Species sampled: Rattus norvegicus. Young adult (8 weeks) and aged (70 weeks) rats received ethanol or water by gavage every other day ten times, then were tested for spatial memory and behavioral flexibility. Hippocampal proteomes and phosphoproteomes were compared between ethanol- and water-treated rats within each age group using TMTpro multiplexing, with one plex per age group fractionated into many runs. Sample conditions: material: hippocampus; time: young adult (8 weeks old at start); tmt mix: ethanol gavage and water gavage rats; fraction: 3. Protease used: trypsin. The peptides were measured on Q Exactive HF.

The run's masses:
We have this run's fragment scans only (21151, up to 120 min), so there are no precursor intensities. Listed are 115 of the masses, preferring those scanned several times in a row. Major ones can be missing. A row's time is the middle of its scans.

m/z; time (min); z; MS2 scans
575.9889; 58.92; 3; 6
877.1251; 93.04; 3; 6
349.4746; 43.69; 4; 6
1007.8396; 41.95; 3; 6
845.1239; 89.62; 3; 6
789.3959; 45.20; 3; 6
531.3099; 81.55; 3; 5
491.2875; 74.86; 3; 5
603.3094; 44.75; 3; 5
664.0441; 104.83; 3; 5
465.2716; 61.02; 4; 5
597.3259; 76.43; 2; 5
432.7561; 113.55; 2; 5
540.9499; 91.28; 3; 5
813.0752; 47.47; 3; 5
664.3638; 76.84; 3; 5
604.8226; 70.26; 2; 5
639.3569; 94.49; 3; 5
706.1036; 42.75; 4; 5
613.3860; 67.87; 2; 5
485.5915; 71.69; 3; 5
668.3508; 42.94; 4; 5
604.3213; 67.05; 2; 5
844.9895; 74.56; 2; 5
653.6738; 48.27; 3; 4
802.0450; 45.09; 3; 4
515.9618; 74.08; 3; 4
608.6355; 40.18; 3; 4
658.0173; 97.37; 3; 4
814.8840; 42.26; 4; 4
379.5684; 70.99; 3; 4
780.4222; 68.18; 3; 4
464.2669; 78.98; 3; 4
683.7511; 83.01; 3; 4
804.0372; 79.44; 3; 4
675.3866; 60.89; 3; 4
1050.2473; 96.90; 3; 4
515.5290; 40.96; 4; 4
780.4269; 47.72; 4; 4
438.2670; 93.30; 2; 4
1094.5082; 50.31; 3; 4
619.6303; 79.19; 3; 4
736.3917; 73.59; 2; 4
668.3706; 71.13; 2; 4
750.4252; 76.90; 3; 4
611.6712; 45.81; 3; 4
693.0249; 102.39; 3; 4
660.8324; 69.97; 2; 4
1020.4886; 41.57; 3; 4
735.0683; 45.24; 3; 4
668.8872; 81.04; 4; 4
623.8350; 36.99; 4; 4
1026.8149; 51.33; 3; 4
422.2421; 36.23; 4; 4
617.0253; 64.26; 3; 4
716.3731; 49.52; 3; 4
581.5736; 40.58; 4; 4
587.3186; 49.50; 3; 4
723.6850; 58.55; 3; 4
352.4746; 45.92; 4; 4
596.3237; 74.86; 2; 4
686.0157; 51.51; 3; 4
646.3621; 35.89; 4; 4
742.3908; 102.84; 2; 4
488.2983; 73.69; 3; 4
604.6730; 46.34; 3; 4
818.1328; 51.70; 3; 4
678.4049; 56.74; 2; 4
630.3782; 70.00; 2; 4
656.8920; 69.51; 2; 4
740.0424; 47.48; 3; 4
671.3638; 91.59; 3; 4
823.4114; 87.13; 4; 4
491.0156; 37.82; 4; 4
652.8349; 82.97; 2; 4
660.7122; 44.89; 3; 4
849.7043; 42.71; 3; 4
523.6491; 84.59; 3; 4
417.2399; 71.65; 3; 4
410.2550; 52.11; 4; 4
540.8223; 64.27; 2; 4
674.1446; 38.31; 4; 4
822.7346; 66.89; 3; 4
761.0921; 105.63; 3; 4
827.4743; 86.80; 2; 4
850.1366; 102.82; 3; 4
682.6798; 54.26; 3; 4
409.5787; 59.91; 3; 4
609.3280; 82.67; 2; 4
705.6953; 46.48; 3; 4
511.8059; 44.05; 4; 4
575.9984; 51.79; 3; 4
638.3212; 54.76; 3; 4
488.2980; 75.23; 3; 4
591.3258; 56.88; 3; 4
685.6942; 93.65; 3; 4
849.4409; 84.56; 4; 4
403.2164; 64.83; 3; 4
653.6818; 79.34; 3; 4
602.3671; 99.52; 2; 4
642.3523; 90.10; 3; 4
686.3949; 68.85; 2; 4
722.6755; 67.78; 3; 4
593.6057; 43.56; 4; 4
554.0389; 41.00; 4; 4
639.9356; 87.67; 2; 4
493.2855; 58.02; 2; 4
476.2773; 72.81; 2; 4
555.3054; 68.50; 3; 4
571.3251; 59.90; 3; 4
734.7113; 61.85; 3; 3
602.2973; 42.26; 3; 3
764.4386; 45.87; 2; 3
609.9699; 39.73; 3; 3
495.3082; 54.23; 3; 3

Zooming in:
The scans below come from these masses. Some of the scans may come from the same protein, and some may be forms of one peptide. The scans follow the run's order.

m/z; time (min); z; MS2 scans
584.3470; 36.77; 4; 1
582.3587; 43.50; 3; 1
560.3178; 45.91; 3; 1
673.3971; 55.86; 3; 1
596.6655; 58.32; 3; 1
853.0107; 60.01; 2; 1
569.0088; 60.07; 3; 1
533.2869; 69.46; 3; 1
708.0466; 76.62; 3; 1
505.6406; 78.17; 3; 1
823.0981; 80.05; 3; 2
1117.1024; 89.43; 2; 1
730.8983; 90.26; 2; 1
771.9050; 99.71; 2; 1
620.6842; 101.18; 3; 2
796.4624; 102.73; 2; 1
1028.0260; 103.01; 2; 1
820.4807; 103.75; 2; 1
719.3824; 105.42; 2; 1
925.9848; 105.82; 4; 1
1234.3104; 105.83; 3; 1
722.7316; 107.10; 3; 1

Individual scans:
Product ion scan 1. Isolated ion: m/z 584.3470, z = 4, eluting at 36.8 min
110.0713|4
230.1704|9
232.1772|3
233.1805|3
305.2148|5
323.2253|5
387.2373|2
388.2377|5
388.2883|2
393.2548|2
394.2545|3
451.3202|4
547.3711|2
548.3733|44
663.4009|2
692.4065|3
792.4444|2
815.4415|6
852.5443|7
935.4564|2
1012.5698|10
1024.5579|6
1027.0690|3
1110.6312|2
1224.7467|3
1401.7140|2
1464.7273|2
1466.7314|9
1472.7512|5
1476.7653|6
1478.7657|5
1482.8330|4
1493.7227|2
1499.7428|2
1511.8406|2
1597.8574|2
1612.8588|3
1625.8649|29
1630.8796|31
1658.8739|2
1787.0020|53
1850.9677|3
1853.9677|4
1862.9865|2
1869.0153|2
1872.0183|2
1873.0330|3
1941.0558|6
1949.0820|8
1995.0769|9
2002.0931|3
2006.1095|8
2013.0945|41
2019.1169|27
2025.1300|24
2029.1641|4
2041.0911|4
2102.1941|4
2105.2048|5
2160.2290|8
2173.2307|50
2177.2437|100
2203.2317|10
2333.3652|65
Sequence: [TMTpro]-K[TMTpro]DEEK[TMTpro]EDPK[TMTpro] 0.99
Ions assigned: 305.2148 -> intact tag, 451.3202 -> y1, 548.3733 -> y2, 663.4009 -> y3, 792.4444 -> y4, 852.5443 -> b2, 1110.6312 -> b4, 1224.7467 -> y5, 1482.8330 -> y7, 1597.8574 -> y8, 1787.0020 -> b7

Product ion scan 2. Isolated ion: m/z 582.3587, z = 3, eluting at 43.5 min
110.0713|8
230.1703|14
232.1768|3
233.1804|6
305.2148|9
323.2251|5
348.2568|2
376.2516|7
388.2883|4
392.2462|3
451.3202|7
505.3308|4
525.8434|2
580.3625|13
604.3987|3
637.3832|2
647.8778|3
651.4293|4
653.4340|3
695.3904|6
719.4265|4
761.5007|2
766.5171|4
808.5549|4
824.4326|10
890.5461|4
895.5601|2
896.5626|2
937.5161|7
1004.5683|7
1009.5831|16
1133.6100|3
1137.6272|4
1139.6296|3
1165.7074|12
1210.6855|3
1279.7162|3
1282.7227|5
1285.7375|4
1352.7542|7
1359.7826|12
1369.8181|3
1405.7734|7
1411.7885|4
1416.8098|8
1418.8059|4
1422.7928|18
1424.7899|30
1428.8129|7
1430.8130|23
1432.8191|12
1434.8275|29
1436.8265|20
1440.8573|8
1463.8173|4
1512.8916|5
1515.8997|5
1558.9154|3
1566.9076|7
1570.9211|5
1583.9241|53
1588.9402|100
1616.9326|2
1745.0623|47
Sequence: [TMTpro]-AK[TMTpro]IEDEK[TMTpro] 0.90
Ions assigned: 305.2148 -> intact tag, 348.2568 -> a1, 376.2516 -> b1, 451.3202 -> y1, 525.8434 -> b4++, 580.3625 -> y2, 647.8778 -> b6++, 695.3904 -> y3, 808.5549 -> b2, 824.4326 -> y4, 937.5161 -> y5, 1165.7074 -> b5, 1369.8181 -> y6, 1745.0623 -> precursor

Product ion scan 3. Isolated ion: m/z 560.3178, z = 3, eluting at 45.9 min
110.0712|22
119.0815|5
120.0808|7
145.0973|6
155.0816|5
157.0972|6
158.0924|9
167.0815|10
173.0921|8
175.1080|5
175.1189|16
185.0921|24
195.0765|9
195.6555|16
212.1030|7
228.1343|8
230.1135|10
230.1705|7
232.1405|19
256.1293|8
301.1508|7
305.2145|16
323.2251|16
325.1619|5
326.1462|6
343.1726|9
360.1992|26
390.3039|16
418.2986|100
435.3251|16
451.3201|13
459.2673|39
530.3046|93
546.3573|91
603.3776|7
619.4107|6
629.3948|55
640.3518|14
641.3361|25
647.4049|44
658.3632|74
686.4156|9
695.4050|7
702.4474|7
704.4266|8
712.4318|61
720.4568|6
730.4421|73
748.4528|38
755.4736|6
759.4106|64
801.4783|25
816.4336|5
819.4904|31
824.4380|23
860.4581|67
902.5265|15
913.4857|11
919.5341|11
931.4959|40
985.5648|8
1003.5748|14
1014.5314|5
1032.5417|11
Sequence: [TMTpro]-IQTTATTQAVQGR 0.99
Ions assigned: 145.0973 -> int TA-CO, 155.0816 -> int TA-H2O, 158.0924 -> y1-NH3, 173.0921 -> int TA, 175.1189 -> y1, 212.1030 -> int QT-H2O, 228.1343 -> int VQ, 230.1135 -> int QT, 232.1405 -> y2, 301.1508 -> int TQA, 305.2145 -> intact tag, 343.1726 -> y3-NH3, 360.1992 -> y3, 390.3039 -> a1, 418.2986 -> b1, 459.2673 -> y4, 530.3046 -> y5, 546.3573 -> b2, 619.4107 -> a3, 629.3948 -> b3-H2O, 641.3361 -> y6-NH3, 647.4049 -> b3, 658.3632 -> y6, 720.4568 -> a4, 730.4421 -> b4-H2O, 748.4528 -> b4, 759.4106 -> y7, 801.4783 -> b5-H2O, 819.4904 -> b5, 860.4581 -> y8, 902.5265 -> b6-H2O, 913.4857 -> y9-H2O, 931.4959 -> y9, 1003.5748 -> b7-H2O, 1014.5314 -> y10-H2O, 1032.5417 -> y10

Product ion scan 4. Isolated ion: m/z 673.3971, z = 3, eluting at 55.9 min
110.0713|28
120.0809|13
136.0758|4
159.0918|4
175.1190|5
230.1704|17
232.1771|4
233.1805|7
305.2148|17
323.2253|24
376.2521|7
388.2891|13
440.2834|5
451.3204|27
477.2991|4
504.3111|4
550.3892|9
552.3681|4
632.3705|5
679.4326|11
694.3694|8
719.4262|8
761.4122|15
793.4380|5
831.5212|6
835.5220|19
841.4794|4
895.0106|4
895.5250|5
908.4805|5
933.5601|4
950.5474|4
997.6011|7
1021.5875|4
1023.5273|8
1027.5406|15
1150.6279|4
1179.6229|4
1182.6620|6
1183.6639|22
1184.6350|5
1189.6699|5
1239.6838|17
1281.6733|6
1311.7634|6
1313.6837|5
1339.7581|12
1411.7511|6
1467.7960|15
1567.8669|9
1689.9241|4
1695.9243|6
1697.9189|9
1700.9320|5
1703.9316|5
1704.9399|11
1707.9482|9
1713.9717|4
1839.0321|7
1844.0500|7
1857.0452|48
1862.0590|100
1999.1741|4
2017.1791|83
Sequence: [TMTpro]-K[TMTpro]MEADGVEVK[TMTpro] 0.99
Ions assigned: 305.2148 -> intact tag, 451.3204 -> y1, 550.3892 -> y2, 679.4326 -> y3, 835.5220 -> y5, 950.5474 -> y6, 997.6011 -> b3, 1021.5875 -> y7, 1150.6279 -> y8, 1183.6639 -> b5, 1281.6733 -> y9, 1311.7634 -> a7, 1339.7581 -> b7, 1567.8669 -> b9

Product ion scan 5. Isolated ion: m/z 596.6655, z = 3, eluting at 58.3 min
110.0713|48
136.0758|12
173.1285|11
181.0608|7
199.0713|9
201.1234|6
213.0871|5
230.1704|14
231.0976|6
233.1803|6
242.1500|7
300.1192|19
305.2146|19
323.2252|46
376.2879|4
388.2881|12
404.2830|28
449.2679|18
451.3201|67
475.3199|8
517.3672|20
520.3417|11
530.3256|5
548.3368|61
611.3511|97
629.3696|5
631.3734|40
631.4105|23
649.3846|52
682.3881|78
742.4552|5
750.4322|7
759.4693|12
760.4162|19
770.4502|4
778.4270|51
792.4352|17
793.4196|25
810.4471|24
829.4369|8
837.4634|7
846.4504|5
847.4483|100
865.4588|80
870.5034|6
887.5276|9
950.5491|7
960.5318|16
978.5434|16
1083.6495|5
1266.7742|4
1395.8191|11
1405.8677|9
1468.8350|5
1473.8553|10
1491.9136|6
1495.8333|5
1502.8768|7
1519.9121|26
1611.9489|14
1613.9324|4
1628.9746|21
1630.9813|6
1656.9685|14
Sequence: [TMTpro]-GSVTESLQAC[Carbamidomethyl]K[TMTpro] 0.50; else [TMTpro]-GSVTESIQAC[Carbamidomethyl]K[TMTpro] 0.50
The I/L forms fit the peaks equally well.
Ions assigned (best match): 173.1285 -> int VT-CO, 201.1234 -> int VT, 213.0871 -> int TE-H2O, 231.0976 -> int TE, 242.1500 -> int LQ, 305.2146 -> intact tag, 449.2679 -> b2, 451.3201 -> y1, 520.3417 -> a3, 530.3256 -> b3-H2O, 548.3368 -> b3, 611.3511 -> y2, 631.3734 -> b4-H2O, 649.3846 -> b4, 682.3881 -> y3, 750.4322 -> a5, 760.4162 -> b5-H2O, 778.4270 -> b5, 792.4352 -> y4-H2O, 793.4196 -> y4-NH3, 810.4471 -> y4, 837.4634 -> a6, 847.4483 -> b6-H2O, 865.4588 -> b6, 950.5491 -> a7, 960.5318 -> b7-H2O, 978.5434 -> b7

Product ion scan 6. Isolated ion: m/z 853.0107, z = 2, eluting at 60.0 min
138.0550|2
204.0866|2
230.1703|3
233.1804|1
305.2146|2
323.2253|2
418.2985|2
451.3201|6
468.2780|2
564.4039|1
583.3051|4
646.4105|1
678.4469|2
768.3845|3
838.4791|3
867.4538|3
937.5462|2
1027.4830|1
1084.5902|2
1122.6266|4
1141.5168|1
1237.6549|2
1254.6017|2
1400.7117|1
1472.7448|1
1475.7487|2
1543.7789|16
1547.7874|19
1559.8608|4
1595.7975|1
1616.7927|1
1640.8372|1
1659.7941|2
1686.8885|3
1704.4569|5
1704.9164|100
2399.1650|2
Sequence: [TMTpro]-LIDEHTQLK[TMTpro] 0.90
Ions assigned: 305.2146 -> intact tag, 418.2985 -> b1, 451.3201 -> y1, 564.4039 -> y2, 646.4105 -> b3, 1237.6549 -> b8-NH3
Probable second peptide in the scan: [TMTpro]-YDGQVC[Carbamidomethyl]GGLK[TMTpro], 2+, precursor 852.97. Ions: 583.3051 -> b2, 678.4469 -> y4, 768.3845 -> b4, 838.4791 -> y5, 867.4538 -> b5, 937.5462 -> y6, 1027.4830 -> b6, 1122.6266 -> y8

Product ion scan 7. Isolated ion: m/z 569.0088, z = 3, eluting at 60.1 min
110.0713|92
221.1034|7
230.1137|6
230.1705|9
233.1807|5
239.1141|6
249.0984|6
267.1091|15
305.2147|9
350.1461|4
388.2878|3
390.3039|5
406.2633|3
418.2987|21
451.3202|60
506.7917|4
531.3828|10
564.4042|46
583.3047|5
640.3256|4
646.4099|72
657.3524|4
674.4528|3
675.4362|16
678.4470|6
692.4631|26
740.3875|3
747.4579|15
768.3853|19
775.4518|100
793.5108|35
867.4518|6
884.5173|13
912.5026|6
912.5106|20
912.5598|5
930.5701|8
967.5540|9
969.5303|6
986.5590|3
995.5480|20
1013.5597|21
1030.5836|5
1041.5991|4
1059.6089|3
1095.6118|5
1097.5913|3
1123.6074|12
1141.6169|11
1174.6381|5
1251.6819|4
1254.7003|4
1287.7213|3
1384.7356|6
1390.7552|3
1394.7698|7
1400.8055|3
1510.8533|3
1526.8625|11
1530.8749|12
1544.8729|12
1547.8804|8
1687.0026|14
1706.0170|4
Same neutral mass as scan 6, at another charge and at about the same time. Shared peaks include that scan's b1, b3, y1 and y2.
Sequence: [TMTpro]-LIDEHTQLK[TMTpro] 0.99
Ions assigned: 110.0713 -> H immonium, 221.1034 -> int HT-H2O, 230.1137 -> int TQ, 239.1141 -> int HT, 249.0984 -> int EH-H2O, 267.1091 -> int EH, 305.2147 -> intact tag, 390.3039 -> a1, 418.2987 -> b1, 451.3202 -> y1, 531.3828 -> b2, 564.4042 -> y2, 646.4099 -> b3, 674.4528 -> y3-H2O, 675.4362 -> y3-NH3, 692.4631 -> y3, 747.4579 -> a4, 775.4518 -> b4, 793.5108 -> y4, 884.5173 -> a5, 912.5106 -> b5, 912.5598 -> y5-H2O, 930.5701 -> y5, 995.5480 -> b6-H2O, 1013.5597 -> b6, 1041.5991 -> y6-H2O, 1059.6089 -> y6, 1123.6074 -> b7-H2O, 1141.6169 -> b7, 1174.6381 -> y7, 1254.7003 -> b8, 1287.7213 -> y8

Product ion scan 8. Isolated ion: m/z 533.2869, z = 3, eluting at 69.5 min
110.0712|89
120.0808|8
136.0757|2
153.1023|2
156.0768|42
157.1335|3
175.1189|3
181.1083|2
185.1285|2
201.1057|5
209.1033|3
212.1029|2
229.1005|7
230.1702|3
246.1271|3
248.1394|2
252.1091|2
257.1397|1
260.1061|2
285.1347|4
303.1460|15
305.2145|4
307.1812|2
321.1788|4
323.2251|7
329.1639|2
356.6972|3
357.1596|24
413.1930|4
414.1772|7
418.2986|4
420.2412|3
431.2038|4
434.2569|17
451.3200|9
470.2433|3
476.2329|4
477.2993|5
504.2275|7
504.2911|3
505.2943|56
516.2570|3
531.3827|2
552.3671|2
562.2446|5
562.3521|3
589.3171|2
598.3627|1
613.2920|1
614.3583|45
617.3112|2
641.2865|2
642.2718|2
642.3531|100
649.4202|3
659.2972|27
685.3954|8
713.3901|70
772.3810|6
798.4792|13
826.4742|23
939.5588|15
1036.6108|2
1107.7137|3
Sequence: [TMTpro]-EAHAILPMQFH 0.99
Ions assigned: 110.0712 -> H immonium, 120.0808 -> F immonium, 156.0768 -> y1, 157.1335 -> int AI-CO, 181.1083 -> int AH-CO, 185.1285 -> int AI, 201.1057 -> int PM-CO, 209.1033 -> int AH, 229.1005 -> int PM, 260.1061 -> int MQ, 285.1347 -> y2-H2O, 303.1460 -> y2, 305.2145 -> intact tag, 357.1596 -> int PMQ, 413.1930 -> y3-H2O, 414.1772 -> y3-NH3, 431.2038 -> y3, 434.2569 -> b1, 470.2433 -> y8-NH3++, 477.2993 -> a2, 504.2275 -> int PMQF, 505.2943 -> b2, 562.2446 -> y4, 614.3583 -> a3, 642.2718 -> y5-NH3, 642.3531 -> b3, 659.2972 -> y5, 685.3954 -> a4, 713.3901 -> b4, 772.3810 -> y6, 798.4792 -> a5, 826.4742 -> b5, 939.5588 -> b6, 1036.6108 -> b7

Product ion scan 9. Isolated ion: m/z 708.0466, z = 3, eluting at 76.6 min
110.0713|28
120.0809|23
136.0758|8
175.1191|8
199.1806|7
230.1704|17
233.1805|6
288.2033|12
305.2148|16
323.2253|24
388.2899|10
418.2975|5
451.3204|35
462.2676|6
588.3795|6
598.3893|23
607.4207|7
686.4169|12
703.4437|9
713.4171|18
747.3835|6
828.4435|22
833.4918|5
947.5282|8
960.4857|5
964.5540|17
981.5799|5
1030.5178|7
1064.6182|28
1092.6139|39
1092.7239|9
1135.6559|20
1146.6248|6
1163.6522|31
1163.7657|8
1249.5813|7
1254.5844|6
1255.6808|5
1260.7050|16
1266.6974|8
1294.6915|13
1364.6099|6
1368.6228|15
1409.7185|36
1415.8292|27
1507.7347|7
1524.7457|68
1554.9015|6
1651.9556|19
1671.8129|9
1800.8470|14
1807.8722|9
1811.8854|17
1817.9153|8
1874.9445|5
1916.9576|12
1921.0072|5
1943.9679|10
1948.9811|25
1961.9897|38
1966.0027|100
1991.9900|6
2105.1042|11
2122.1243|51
Sequence: [TMTpro]-RLEFNQAMDDFK[TMTpro] 0.99
Ions assigned: 120.0809 -> F immonium, 305.2148 -> intact tag, 451.3204 -> y1, 598.3893 -> y2, 686.4169 -> b3-NH3, 703.4437 -> b3, 713.4171 -> y3, 828.4435 -> y4, 833.4918 -> b4-NH3, 947.5282 -> b5-NH3, 964.5540 -> b5, 1030.5178 -> y6, 1064.6182 -> a6, 1092.6139 -> b6, 1135.6559 -> a7, 1146.6248 -> b7-NH3, 1163.6522 -> b7, 1266.6974 -> a8, 1294.6915 -> b8, 1409.7185 -> b9, 1524.7457 -> b10, 1671.8129 -> b11, 2122.1243 -> precursor

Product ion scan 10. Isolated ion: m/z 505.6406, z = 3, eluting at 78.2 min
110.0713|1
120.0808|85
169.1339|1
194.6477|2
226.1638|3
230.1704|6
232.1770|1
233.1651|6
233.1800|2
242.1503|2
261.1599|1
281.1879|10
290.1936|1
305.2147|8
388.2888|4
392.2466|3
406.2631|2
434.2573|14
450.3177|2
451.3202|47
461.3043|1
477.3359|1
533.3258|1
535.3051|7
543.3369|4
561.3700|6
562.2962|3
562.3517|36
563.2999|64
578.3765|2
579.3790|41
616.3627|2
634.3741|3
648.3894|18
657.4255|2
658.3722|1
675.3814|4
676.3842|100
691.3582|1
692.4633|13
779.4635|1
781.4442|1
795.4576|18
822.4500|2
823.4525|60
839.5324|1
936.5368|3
Sequence: [TMTpro]-EELFIQK[TMTpro] 0.99
Ions assigned: 120.0808 -> F immonium, 226.1638 -> y1++, 233.1651 -> int LF-CO, 242.1503 -> int IQ, 261.1599 -> int LF, 290.1936 -> y2++, 305.2147 -> intact tag, 406.2631 -> a1, 434.2573 -> b1, 451.3202 -> y1, 535.3051 -> a2, 561.3700 -> y2-H2O, 562.3517 -> y2-NH3, 563.2999 -> b2, 579.3790 -> y2, 648.3894 -> a3, 658.3722 -> b3-H2O, 676.3842 -> b3, 692.4633 -> y3, 795.4576 -> a4, 823.4525 -> b4, 839.5324 -> y4, 936.5368 -> b5

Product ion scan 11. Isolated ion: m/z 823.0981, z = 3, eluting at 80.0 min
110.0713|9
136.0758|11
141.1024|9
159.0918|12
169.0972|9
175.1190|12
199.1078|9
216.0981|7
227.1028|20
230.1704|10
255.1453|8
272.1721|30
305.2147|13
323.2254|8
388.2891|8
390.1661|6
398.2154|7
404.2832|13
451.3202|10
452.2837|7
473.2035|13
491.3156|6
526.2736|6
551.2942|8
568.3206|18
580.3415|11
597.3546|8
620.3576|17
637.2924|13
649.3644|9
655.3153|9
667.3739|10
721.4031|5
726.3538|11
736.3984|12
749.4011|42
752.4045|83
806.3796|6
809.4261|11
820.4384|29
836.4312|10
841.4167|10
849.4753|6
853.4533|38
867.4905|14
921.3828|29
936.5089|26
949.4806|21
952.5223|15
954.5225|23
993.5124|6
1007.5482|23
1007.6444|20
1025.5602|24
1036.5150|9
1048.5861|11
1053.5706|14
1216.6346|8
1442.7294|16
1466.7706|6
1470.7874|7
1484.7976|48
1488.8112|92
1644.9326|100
Sequence: [TMTpro]-FQSSISAPEYTVTPSPPQAR 0.99
Ions assigned: 136.0758 -> Y immonium, 175.1190 -> y1, 305.2147 -> intact tag, 390.1661 -> int PEY, 452.2837 -> b1, 551.2942 -> y5-NH3, 568.3206 -> y5, 580.3415 -> b2, 649.3644 -> b3-H2O, 667.3739 -> b3, 736.3984 -> b4-H2O, 752.4045 -> y7, 836.4312 -> y8-NH3, 849.4753 -> b5-H2O, 853.4533 -> y8, 867.4905 -> b5, 936.5089 -> b6-H2O, 952.5223 -> y9, 954.5225 -> b6, 1007.5482 -> b7-H2O, 1025.5602 -> b7, 1053.5706 -> y10, 1216.6346 -> y11, 1442.7294 -> y13

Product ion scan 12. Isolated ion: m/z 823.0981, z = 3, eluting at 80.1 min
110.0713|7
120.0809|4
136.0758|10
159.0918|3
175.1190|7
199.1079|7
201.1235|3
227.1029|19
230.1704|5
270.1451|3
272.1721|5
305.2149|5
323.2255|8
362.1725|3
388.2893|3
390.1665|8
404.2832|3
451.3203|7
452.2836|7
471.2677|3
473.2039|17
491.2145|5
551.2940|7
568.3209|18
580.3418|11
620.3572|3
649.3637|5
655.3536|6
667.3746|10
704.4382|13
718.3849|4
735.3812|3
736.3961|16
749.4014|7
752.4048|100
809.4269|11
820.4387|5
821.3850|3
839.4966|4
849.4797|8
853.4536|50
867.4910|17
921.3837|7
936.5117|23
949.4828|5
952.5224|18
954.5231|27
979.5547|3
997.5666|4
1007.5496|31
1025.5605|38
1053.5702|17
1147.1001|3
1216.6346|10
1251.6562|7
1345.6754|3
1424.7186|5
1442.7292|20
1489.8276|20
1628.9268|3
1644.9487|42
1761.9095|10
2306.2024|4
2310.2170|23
Same precursor as scan 11 and at about the same time. The peaks in common include scan 11's y1, y5, y7, y8, y9, y10, y11 and y13.
Sequence: [TMTpro]-FQSSISAPEYTVTPSPPQAR 0.99
Ions assigned: 120.0809 -> F immonium, 136.0758 -> Y immonium, 175.1190 -> y1, 199.1079 -> int TP, 201.1235 -> int SI, 227.1029 -> int PE, 305.2149 -> intact tag, 390.1665 -> int PEY, 452.2836 -> b1, 471.2677 -> y4, 491.2145 -> int PEYT, 551.2940 -> y5-NH3, 568.3209 -> y5, 580.3418 -> b2, 649.3637 -> b3-H2O, 655.3536 -> y6, 667.3746 -> b3, 735.3812 -> y7-NH3, 736.3961 -> b4-H2O, 752.4048 -> y7, 839.4966 -> a5, 849.4797 -> b5-H2O, 853.4536 -> y8, 867.4910 -> b5, 936.5117 -> b6-H2O, 952.5224 -> y9, 954.5231 -> b6, 997.5666 -> a7, 1007.5496 -> b7-H2O, 1025.5605 -> b7, 1053.5702 -> y10, 1216.6346 -> y11, 1251.6562 -> b9, 1345.6754 -> y12, 1424.7186 -> y13-H2O, 1442.7292 -> y13

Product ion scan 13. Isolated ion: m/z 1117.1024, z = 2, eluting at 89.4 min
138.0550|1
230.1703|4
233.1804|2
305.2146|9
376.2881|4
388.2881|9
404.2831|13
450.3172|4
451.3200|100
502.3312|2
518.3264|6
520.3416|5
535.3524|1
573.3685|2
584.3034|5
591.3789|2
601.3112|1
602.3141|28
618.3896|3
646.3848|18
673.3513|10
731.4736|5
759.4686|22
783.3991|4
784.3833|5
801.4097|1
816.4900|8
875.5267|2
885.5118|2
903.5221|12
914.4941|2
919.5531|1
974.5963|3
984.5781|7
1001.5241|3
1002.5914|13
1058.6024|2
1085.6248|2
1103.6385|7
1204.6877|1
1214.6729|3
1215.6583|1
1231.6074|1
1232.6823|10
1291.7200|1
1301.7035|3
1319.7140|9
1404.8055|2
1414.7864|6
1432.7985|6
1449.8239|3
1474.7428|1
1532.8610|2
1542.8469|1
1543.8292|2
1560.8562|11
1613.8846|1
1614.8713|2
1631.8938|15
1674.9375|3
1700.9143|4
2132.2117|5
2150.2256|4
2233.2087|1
Sequence: [TMTpro]-VNQIGSVTESLQAC[Trioxidation]K[TMTpro] 0.45; else [TMTpro]-VNQIGSVTESIQAC[Trioxidation]K[TMTpro] 0.45
The I/L forms fit the peaks equally well.
Ions assigned (best match): 305.2146 -> intact tag, 376.2881 -> a1, 404.2831 -> b1, 451.3200 -> y1, 518.3264 -> b2, 584.3034 -> y2-H2O, 602.3141 -> y2, 618.3896 -> a3, 646.3848 -> b3, 673.3513 -> y3, 731.4736 -> a4, 759.4686 -> b4, 783.3991 -> y4-H2O, 784.3833 -> y4-NH3, 801.4097 -> y4, 816.4900 -> b5, 875.5267 -> a6, 885.5118 -> b6-H2O, 903.5221 -> b6, 914.4941 -> y5, 974.5963 -> a7, 984.5781 -> b7-H2O, 1001.5241 -> y6, 1002.5914 -> b7, 1085.6248 -> b8-H2O, 1103.6385 -> b8, 1204.6877 -> a9, 1214.6729 -> b9-H2O, 1215.6583 -> b9-NH3, 1231.6074 -> y8, 1232.6823 -> b9, 1291.7200 -> a10, 1301.7035 -> b10-H2O, 1319.7140 -> b10, 1404.8055 -> a11, 1414.7864 -> b11-H2O, 1432.7985 -> b11, 1474.7428 -> y11, 1532.8610 -> a12, 1542.8469 -> b12-H2O, 1543.8292 -> b12-NH3, 1560.8562 -> b12, 1613.8846 -> b13-H2O, 1614.8713 -> b13-NH3, 1631.8938 -> b13, 2233.2087 -> precursor

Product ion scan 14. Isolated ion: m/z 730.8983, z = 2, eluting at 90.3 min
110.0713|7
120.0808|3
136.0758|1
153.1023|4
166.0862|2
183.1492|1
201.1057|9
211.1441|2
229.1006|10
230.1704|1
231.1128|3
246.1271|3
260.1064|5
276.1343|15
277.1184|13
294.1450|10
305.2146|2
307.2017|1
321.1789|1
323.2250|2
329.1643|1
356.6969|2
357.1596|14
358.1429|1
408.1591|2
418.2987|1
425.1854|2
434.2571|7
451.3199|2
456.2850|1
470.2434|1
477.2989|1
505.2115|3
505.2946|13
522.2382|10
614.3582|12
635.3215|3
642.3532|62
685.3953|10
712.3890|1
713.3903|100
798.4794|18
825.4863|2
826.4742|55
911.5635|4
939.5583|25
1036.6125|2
Relative to scan 8, this peptide measures about 137.06 Da lighter. Shared peaks include scan 8's b1, b2, b3, b4, b5, b6 and b7. Moved by the same mass: that scan's y2 to 166.0862 (y1 here), y3 to 294.1450 (y2 here), y4 to 425.1854 (y3 here), y5 to 522.2382 (y4 here), y6 to 635.3215 (y5 here).
Sequence: [TMTpro]-EAHAILPMQF 0.99
Ions assigned: 110.0713 -> H immonium, 120.0808 -> F immonium, 166.0862 -> y1, 183.1492 -> int LP-CO, 201.1057 -> int PM-CO, 211.1441 -> int LP, 229.1006 -> int PM, 260.1064 -> int MQ, 276.1343 -> y2-H2O, 277.1184 -> y2-NH3, 294.1450 -> y2, 305.2146 -> intact tag, 357.1596 -> int PMQ, 408.1591 -> y3-NH3, 425.1854 -> y3, 434.2571 -> b1, 470.2434 -> y8-NH3++, 477.2989 -> a2, 505.2115 -> y4-NH3, 505.2946 -> b2, 522.2382 -> y4, 614.3582 -> a3, 635.3215 -> y5, 642.3532 -> b3, 685.3953 -> a4, 713.3903 -> b4, 798.4794 -> a5, 826.4742 -> b5, 911.5635 -> a6, 939.5583 -> b6, 1036.6125 -> b7

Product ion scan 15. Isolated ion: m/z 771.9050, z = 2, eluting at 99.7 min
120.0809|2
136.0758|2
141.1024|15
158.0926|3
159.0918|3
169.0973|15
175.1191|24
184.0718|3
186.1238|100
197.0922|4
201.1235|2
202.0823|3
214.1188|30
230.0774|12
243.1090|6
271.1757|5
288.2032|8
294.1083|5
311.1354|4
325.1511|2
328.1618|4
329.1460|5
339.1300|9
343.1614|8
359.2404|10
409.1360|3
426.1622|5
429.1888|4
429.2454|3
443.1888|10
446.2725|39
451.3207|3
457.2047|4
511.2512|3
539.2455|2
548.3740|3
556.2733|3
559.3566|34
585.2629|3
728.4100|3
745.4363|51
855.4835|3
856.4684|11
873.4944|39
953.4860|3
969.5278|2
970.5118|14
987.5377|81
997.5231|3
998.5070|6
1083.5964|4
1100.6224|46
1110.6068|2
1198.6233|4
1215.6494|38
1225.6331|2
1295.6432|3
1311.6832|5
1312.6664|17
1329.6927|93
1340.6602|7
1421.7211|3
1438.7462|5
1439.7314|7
Sequence: NVNDLNQWLSALR 0.99
Ions assigned: 158.0926 -> y1-NH3, 159.0918 -> W immonium, 175.1191 -> y1, 186.1238 -> a2, 197.0922 -> b2-NH3, 201.1235 -> int LS, 202.0823 -> int ND-CO, 214.1188 -> b2, 230.0774 -> int ND, 243.1090 -> int NQ, 271.1757 -> y2-NH3, 288.2032 -> y2, 311.1354 -> b3-NH3, 328.1618 -> b3, 329.1460 -> int VND, 343.1614 -> int NDL, 359.2404 -> y3, 426.1622 -> b4-NH3, 429.1888 -> int NQW, 429.2454 -> y4-NH3, 443.1888 -> b4, 446.2725 -> y4, 457.2047 -> int NDLN, 539.2455 -> b5-NH3, 556.2733 -> b5, 559.3566 -> y5, 728.4100 -> y6-NH3, 745.4363 -> y6, 855.4835 -> y7-H2O, 856.4684 -> y7-NH3, 873.4944 -> y7, 969.5278 -> y8-H2O, 970.5118 -> y8-NH3, 987.5377 -> y8, 1083.5964 -> y9-NH3, 1100.6224 -> y9, 1198.6233 -> y10-NH3, 1215.6494 -> y10, 1311.6832 -> y11-H2O, 1312.6664 -> y11-NH3, 1329.6927 -> y11

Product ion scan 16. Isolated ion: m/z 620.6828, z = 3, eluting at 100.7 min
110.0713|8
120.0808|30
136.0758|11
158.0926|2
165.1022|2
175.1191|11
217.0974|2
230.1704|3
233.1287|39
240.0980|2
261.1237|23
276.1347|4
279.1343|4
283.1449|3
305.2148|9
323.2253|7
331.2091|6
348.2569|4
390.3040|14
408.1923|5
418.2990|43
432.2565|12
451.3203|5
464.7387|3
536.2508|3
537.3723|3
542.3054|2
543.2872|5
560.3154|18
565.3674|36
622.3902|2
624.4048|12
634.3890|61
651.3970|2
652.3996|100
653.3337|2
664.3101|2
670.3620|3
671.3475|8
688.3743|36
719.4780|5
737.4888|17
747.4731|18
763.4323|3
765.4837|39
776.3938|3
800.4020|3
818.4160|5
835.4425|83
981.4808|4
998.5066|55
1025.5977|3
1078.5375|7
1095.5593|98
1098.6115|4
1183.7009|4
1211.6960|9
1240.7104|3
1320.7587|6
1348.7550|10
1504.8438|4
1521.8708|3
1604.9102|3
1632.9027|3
Sequence: [TMTpro]-IFSIPYFQQTGVR 0.99
Ions assigned: 120.0808 -> F immonium, 136.0758 -> Y immonium, 158.0926 -> y1-NH3, 175.1191 -> y1, 233.1287 -> int PY-CO, 261.1237 -> int PY, 276.1347 -> int FQ, 305.2148 -> intact tag, 331.2091 -> y3, 390.3040 -> a1, 408.1923 -> int PYF, 418.2990 -> b1, 432.2565 -> y4, 536.2508 -> int PYFQ, 537.3723 -> a2, 542.3054 -> y5-H2O, 543.2872 -> y5-NH3, 560.3154 -> y5, 565.3674 -> b2, 624.4048 -> a3, 634.3890 -> b3-H2O, 652.3996 -> b3, 664.3101 -> int PYFQQ, 670.3620 -> y6-H2O, 671.3475 -> y6-NH3, 688.3743 -> y6, 737.4888 -> a4, 747.4731 -> b4-H2O, 765.4837 -> b4, 818.4160 -> y7-NH3, 835.4425 -> y7, 981.4808 -> y8-NH3, 998.5066 -> y8, 1025.5977 -> b6, 1078.5375 -> y9-NH3, 1095.5593 -> y9

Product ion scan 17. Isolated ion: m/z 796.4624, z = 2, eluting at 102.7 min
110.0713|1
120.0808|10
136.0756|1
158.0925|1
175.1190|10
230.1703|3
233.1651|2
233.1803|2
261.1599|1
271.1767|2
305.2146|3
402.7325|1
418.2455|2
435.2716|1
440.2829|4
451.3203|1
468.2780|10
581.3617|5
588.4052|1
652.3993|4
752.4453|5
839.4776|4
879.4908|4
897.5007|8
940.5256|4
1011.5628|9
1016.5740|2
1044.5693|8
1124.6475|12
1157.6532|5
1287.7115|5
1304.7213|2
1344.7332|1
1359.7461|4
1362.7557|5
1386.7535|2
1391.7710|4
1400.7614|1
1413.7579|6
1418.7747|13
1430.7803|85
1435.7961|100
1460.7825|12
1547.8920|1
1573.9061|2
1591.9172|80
Sequence: [TMTpro]-YLATSGFLFLR 0.99
Ions assigned: 120.0808 -> F immonium, 136.0756 -> Y immonium, 158.0925 -> y1-NH3, 175.1190 -> y1, 271.1767 -> y2-NH3, 305.2146 -> intact tag, 418.2455 -> y3-NH3, 435.2716 -> y3, 440.2829 -> a1, 468.2780 -> b1, 581.3617 -> b2, 652.3993 -> b3, 752.4453 -> y6, 839.4776 -> y7, 879.4908 -> b6-H2O, 897.5007 -> b6, 940.5256 -> y8, 1011.5628 -> y9, 1016.5740 -> a7, 1044.5693 -> b7, 1124.6475 -> y10, 1157.6532 -> b8, 1304.7213 -> b9, 1591.9172 -> precursor

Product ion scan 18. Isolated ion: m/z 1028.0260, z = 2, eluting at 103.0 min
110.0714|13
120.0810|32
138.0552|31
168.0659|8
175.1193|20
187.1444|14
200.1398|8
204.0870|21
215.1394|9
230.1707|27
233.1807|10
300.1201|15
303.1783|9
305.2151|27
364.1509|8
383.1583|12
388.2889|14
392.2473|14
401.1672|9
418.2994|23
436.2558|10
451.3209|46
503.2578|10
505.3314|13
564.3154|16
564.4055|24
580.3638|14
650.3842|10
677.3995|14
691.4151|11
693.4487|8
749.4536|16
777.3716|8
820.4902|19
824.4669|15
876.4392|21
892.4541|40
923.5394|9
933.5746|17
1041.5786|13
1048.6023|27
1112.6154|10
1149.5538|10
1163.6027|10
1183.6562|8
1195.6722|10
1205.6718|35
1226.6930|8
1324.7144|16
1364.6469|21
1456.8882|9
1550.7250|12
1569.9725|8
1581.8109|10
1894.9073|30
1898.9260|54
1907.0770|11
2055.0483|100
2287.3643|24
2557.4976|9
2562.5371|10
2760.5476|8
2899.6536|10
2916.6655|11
Sequence: [TMTpro]-SLWSQAADLFEAEGAR 0.99
Ions assigned: 120.0810 -> F immonium, 175.1193 -> y1, 303.1783 -> y3, 305.2151 -> intact tag, 392.2473 -> b1, 503.2578 -> y5, 505.3314 -> b2, 691.4151 -> b3, 892.4541 -> y8, 1149.5538 -> y11, 1163.6027 -> b8, 1364.6469 -> y13, 1550.7250 -> y14, 2055.0483 -> precursor

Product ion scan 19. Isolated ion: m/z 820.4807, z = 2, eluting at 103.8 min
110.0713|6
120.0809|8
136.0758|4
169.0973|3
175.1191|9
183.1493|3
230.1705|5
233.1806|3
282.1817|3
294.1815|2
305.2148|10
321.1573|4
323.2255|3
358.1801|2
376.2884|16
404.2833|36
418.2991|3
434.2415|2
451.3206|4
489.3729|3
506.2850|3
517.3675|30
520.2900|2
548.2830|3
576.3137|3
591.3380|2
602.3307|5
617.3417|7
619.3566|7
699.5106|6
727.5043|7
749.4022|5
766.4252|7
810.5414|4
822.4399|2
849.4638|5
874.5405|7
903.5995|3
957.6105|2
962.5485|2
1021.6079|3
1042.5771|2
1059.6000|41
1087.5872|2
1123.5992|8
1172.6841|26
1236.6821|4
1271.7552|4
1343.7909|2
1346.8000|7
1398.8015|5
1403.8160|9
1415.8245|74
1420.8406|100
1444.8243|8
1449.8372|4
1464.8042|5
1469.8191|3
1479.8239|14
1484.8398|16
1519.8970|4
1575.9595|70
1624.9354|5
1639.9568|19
Sequence: [TMTpro]-VLPIM[Oxidation]FPALYR 0.99
Ions assigned: 120.0809 -> F immonium, 136.0758 -> Y immonium, 175.1191 -> y1, 282.1817 -> int PAL, 305.2148 -> intact tag, 321.1573 -> y2-NH3, 358.1801 -> int PIM[Oxidation], 376.2884 -> a1, 404.2833 -> b1, 434.2415 -> y3-NH3, 489.3729 -> a2, 517.3675 -> b2, 602.3307 -> y5-NH3, 619.3566 -> y5, 699.5106 -> a4, 727.5043 -> b4, 749.4022 -> y6-NH3, 766.4252 -> y6, 810.5414 -> b5-CH4SO, 849.4638 -> y7-CH4SO, 874.5405 -> b5, 957.6105 -> b6-CH4SO, 962.5485 -> y8-CH4SO, 1021.6079 -> b6, 1059.6000 -> y9-CH4SO, 1123.5992 -> y9, 1172.6841 -> y10-CH4SO, 1236.6821 -> y10, 1639.9568 -> precursor

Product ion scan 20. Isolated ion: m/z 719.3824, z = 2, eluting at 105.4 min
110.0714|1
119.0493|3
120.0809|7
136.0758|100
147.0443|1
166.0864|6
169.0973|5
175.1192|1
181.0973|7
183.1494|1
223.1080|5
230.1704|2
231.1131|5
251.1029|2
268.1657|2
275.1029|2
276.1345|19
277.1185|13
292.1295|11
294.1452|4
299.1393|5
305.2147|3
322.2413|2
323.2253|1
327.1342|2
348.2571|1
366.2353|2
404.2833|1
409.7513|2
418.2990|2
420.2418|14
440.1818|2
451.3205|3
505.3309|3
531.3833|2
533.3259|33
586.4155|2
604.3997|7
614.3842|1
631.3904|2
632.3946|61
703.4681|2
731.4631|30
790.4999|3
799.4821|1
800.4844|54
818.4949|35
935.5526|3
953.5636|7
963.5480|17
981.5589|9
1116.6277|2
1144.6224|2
Sequence: [TMTpro]-DLVVSYYQF 0.99
Ions assigned: 120.0809 -> F immonium, 136.0758 -> Y immonium, 166.0864 -> y1, 223.1080 -> int SY-CO, 251.1029 -> int SY, 276.1345 -> y2-H2O, 277.1185 -> y2-NH3, 292.1295 -> int YQ, 294.1452 -> y2, 299.1393 -> int YY-CO, 305.2147 -> intact tag, 327.1342 -> int YY, 420.2418 -> b1, 440.1818 -> y3-NH3, 505.3309 -> a2, 533.3259 -> b2, 604.3997 -> a3, 614.3842 -> b3-H2O, 632.3946 -> b3, 703.4681 -> a4, 731.4631 -> b4, 790.4999 -> a5, 800.4844 -> b5-H2O, 818.4949 -> b5, 953.5636 -> a6, 963.5480 -> b6-H2O, 981.5589 -> b6, 1116.6277 -> a7, 1144.6224 -> b7

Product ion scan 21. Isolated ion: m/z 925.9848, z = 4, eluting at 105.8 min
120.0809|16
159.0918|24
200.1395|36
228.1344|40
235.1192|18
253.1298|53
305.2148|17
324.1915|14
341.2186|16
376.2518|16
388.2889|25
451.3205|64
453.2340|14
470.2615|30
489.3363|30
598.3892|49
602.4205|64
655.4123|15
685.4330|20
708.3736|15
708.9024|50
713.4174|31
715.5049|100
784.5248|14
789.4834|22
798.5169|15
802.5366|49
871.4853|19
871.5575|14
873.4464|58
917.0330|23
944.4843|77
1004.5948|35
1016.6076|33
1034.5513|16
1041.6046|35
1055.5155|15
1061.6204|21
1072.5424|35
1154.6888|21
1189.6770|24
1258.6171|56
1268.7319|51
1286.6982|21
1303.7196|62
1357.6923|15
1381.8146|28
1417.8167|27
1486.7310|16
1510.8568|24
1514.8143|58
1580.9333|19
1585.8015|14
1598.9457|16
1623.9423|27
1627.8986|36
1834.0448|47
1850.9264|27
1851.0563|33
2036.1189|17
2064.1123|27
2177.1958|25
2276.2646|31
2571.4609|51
Sequence: [TMTpro]-AILLSSDGQNLVTGGDNGVVEVWQAC[Carbamidomethyl]DFK[TMTpro] 0.99
Ions assigned: 120.0809 -> F immonium, 159.0918 -> W immonium, 200.1395 -> int NL-CO, 228.1344 -> int NL, 305.2148 -> intact tag, 376.2518 -> b1, 451.3205 -> y1, 489.3363 -> b2, 598.3892 -> y2, 602.4205 -> b3, 713.4174 -> y3, 715.5049 -> b4, 784.5248 -> b5-H2O, 802.5366 -> b5, 871.5575 -> b6-H2O, 873.4464 -> y4, 944.4843 -> y5, 1004.5948 -> b7, 1055.5155 -> y6-NH3, 1061.6204 -> b8, 1072.5424 -> y6, 1189.6770 -> b9, 1258.6171 -> y7, 1286.6982 -> b10-NH3, 1303.7196 -> b10, 1357.6923 -> y8, 1486.7310 -> y9, 1585.8015 -> y10

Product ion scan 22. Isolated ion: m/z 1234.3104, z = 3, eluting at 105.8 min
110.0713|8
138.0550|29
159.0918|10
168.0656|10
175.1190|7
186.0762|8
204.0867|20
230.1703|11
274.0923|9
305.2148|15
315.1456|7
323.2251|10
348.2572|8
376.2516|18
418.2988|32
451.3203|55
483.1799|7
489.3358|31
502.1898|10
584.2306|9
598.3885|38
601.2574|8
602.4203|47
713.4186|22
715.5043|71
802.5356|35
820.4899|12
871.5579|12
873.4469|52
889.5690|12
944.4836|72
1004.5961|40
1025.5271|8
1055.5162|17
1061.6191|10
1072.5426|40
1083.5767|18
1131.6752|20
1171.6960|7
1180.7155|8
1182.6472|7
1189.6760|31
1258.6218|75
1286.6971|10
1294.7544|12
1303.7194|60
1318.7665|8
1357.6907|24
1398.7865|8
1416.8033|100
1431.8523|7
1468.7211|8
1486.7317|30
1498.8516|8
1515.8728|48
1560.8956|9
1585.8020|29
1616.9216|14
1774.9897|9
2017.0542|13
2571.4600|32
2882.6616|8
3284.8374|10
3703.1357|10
The same neutral mass as scan 21, at another charge and at about the same time. Recurring here: that scan's y3, y4, y5, y6, y7, y8, y9 and y10.
Sequence: [TMTpro]-AILLSSDGQNLVTGGDNGVVEVWQAC[Carbamidomethyl]DFK[TMTpro] 0.99
Ions assigned: 159.0918 -> W immonium, 305.2148 -> intact tag, 315.1456 -> int WQ, 348.2572 -> a1, 376.2516 -> b1, 451.3203 -> y1, 489.3358 -> b2, 598.3885 -> y2, 602.4203 -> b3, 713.4186 -> y3, 715.5043 -> b4, 802.5356 -> b5, 871.5579 -> b6-H2O, 873.4469 -> y4, 889.5690 -> b6, 944.4836 -> y5, 1004.5961 -> b7, 1055.5162 -> y6-NH3, 1061.6191 -> b8, 1072.5426 -> y6, 1189.6760 -> b9, 1258.6218 -> y7, 1286.6971 -> b10-NH3, 1303.7194 -> b10, 1357.6907 -> y8, 1398.7865 -> b11-H2O, 1416.8033 -> b11, 1468.7211 -> y9-H2O, 1486.7317 -> y9, 1498.8516 -> b12-NH3, 1515.8728 -> b12, 1585.8020 -> y10, 1616.9216 -> b13, 2017.0542 -> b18

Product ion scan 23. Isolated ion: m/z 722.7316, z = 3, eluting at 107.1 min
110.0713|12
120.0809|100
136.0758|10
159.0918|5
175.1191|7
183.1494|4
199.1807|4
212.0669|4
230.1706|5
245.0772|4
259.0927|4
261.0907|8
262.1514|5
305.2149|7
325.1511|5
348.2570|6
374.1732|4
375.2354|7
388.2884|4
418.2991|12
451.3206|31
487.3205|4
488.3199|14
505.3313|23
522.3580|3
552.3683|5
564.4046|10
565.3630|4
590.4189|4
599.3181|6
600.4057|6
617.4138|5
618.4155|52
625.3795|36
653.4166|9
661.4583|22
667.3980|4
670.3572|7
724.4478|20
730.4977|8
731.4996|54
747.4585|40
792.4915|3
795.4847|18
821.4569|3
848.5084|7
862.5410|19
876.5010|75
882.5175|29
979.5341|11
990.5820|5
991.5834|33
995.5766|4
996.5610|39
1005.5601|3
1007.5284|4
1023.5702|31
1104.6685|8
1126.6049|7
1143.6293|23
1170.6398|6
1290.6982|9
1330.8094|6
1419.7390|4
Sequence: [TMTpro]-LSLEEFFNSAVHLLSR 0.99
Ions assigned: 110.0713 -> H immonium, 120.0809 -> F immonium, 175.1191 -> y1, 259.0927 -> int EE, 262.1514 -> y2, 305.2149 -> intact tag, 375.2354 -> y3, 418.2991 -> b1, 487.3205 -> b2-H2O, 488.3199 -> y4, 505.3313 -> b2, 590.4189 -> a3, 600.4057 -> b3-H2O, 618.4155 -> b3, 625.3795 -> y5, 724.4478 -> y6, 747.4585 -> b4, 795.4847 -> y7, 848.5084 -> a5, 876.5010 -> b5, 882.5175 -> y8, 979.5341 -> y9-NH3, 995.5766 -> a6, 996.5610 -> y9, 1005.5601 -> b6-H2O, 1023.5702 -> b6, 1126.6049 -> y10-NH3, 1143.6293 -> y10, 1170.6398 -> b7, 1290.6982 -> y11, 1419.7390 -> y12

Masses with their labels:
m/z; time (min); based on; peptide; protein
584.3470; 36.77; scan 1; [TMTpro]-K[TMTpro]DEEK[TMTpro]EDPK[TMTpro]; Nap1l1
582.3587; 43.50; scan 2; [TMTpro]-AK[TMTpro]IEDEK[TMTpro]; Nap1l1
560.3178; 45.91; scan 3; [TMTpro]-IQTTATTQAVQGR; Nbea
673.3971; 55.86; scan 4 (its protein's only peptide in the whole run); [TMTpro]-K[TMTpro]MEADGVEVK[TMTpro]; Ik (rests on one peptide)
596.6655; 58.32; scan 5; [TMTpro]-GSVTESLQAC[Carbamidomethyl]K[TMTpro] (I or L uncertain); Eno1 (or a close relative)
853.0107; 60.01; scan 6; [TMTpro]-LIDEHTQLK[TMTpro]; Kalrn
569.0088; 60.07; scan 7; [TMTpro]-LIDEHTQLK[TMTpro]; Kalrn
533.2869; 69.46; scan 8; [TMTpro]-EAHAILPMQFH; Nbea
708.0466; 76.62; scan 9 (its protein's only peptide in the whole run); [TMTpro]-RLEFNQAMDDFK[TMTpro]; Cuedc1 (rests on one peptide)
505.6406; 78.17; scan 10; [TMTpro]-EELFIQK[TMTpro]; Ppp2r5d
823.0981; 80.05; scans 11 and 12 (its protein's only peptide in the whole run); [TMTpro]-FQSSISAPEYTVTPSPPQAR; Mff (rests on one peptide)
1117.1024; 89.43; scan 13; [TMTpro]-VNQIGSVTESLQAC[Trioxidation]K[TMTpro] (I or L uncertain); Eno1 (or a close relative)
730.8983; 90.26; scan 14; [TMTpro]-EAHAILPMQF; Nbea
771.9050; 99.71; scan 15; NVNDLNQWLSALR; Rasal1
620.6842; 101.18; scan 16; [TMTpro]-IFSIPYFQQTGVR; Pgm1
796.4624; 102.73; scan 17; [TMTpro]-YLATSGFLFLR; Rasal1
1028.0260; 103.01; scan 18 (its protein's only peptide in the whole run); [TMTpro]-SLWSQAADLFEAEGAR; Qrsl1 (rests on one peptide)
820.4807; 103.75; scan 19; [TMTpro]-VLPIM[Oxidation]FPALYR; Ppp2r5d
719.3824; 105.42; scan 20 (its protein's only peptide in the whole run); [TMTpro]-DLVVSYYQF; Sult4a1 (rests on one peptide)
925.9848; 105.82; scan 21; [TMTpro]-AILLSSDGQNLVTGGDNGVVEVWQAC[Carbamidomethyl]DFK[TMTpro]; Nbea
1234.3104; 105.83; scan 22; [TMTpro]-AILLSSDGQNLVTGGDNGVVEVWQAC[Carbamidomethyl]DFK[TMTpro]; Nbea
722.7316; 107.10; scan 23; [TMTpro]-LSLEEFFNSAVHLLSR; Kalrn

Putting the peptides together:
- Scans 1 and 2: 2 peptides of Nucleosome assembly protein 1-like 1 (Nap1l1, Q9Z2G8). These scans cover residues 150-165 of its 390 residues.
- Scans 3, 8, 14, 21 and 22: 4 peptides of Neurobeachin (Nbea, A0A8I6AP41). These scans cover residues 1272-1284, 1764-1774 and 2877-2905 of its 2956 residues.
- Scans 5 and 13: 2 peptides of Alpha-enolase (Eno1, P04764). These scans cover residues 344-358 of its 434 residues. Each could also come from a close relative.
- Scans 6, 7 and 23: 2 peptides of Kalirin (Kalrn, P97924). These scans cover residues 170-185 and 208-216 of its 2959 residues.
- Scans 10 and 19: 2 peptides of Serine/threonine-protein phosphatase 2A 56 kDa regulatory subunit (Ppp2r5d, A0A8I6A6K6). These scans cover residues 184-190 and 511-521 of its 671 residues.
- Scans 15 and 17: 2 peptides of RAS protein activator like 1 (Rasal1, D3ZHY9). These scans cover residues 461-471 and 656-668 of its 801 residues.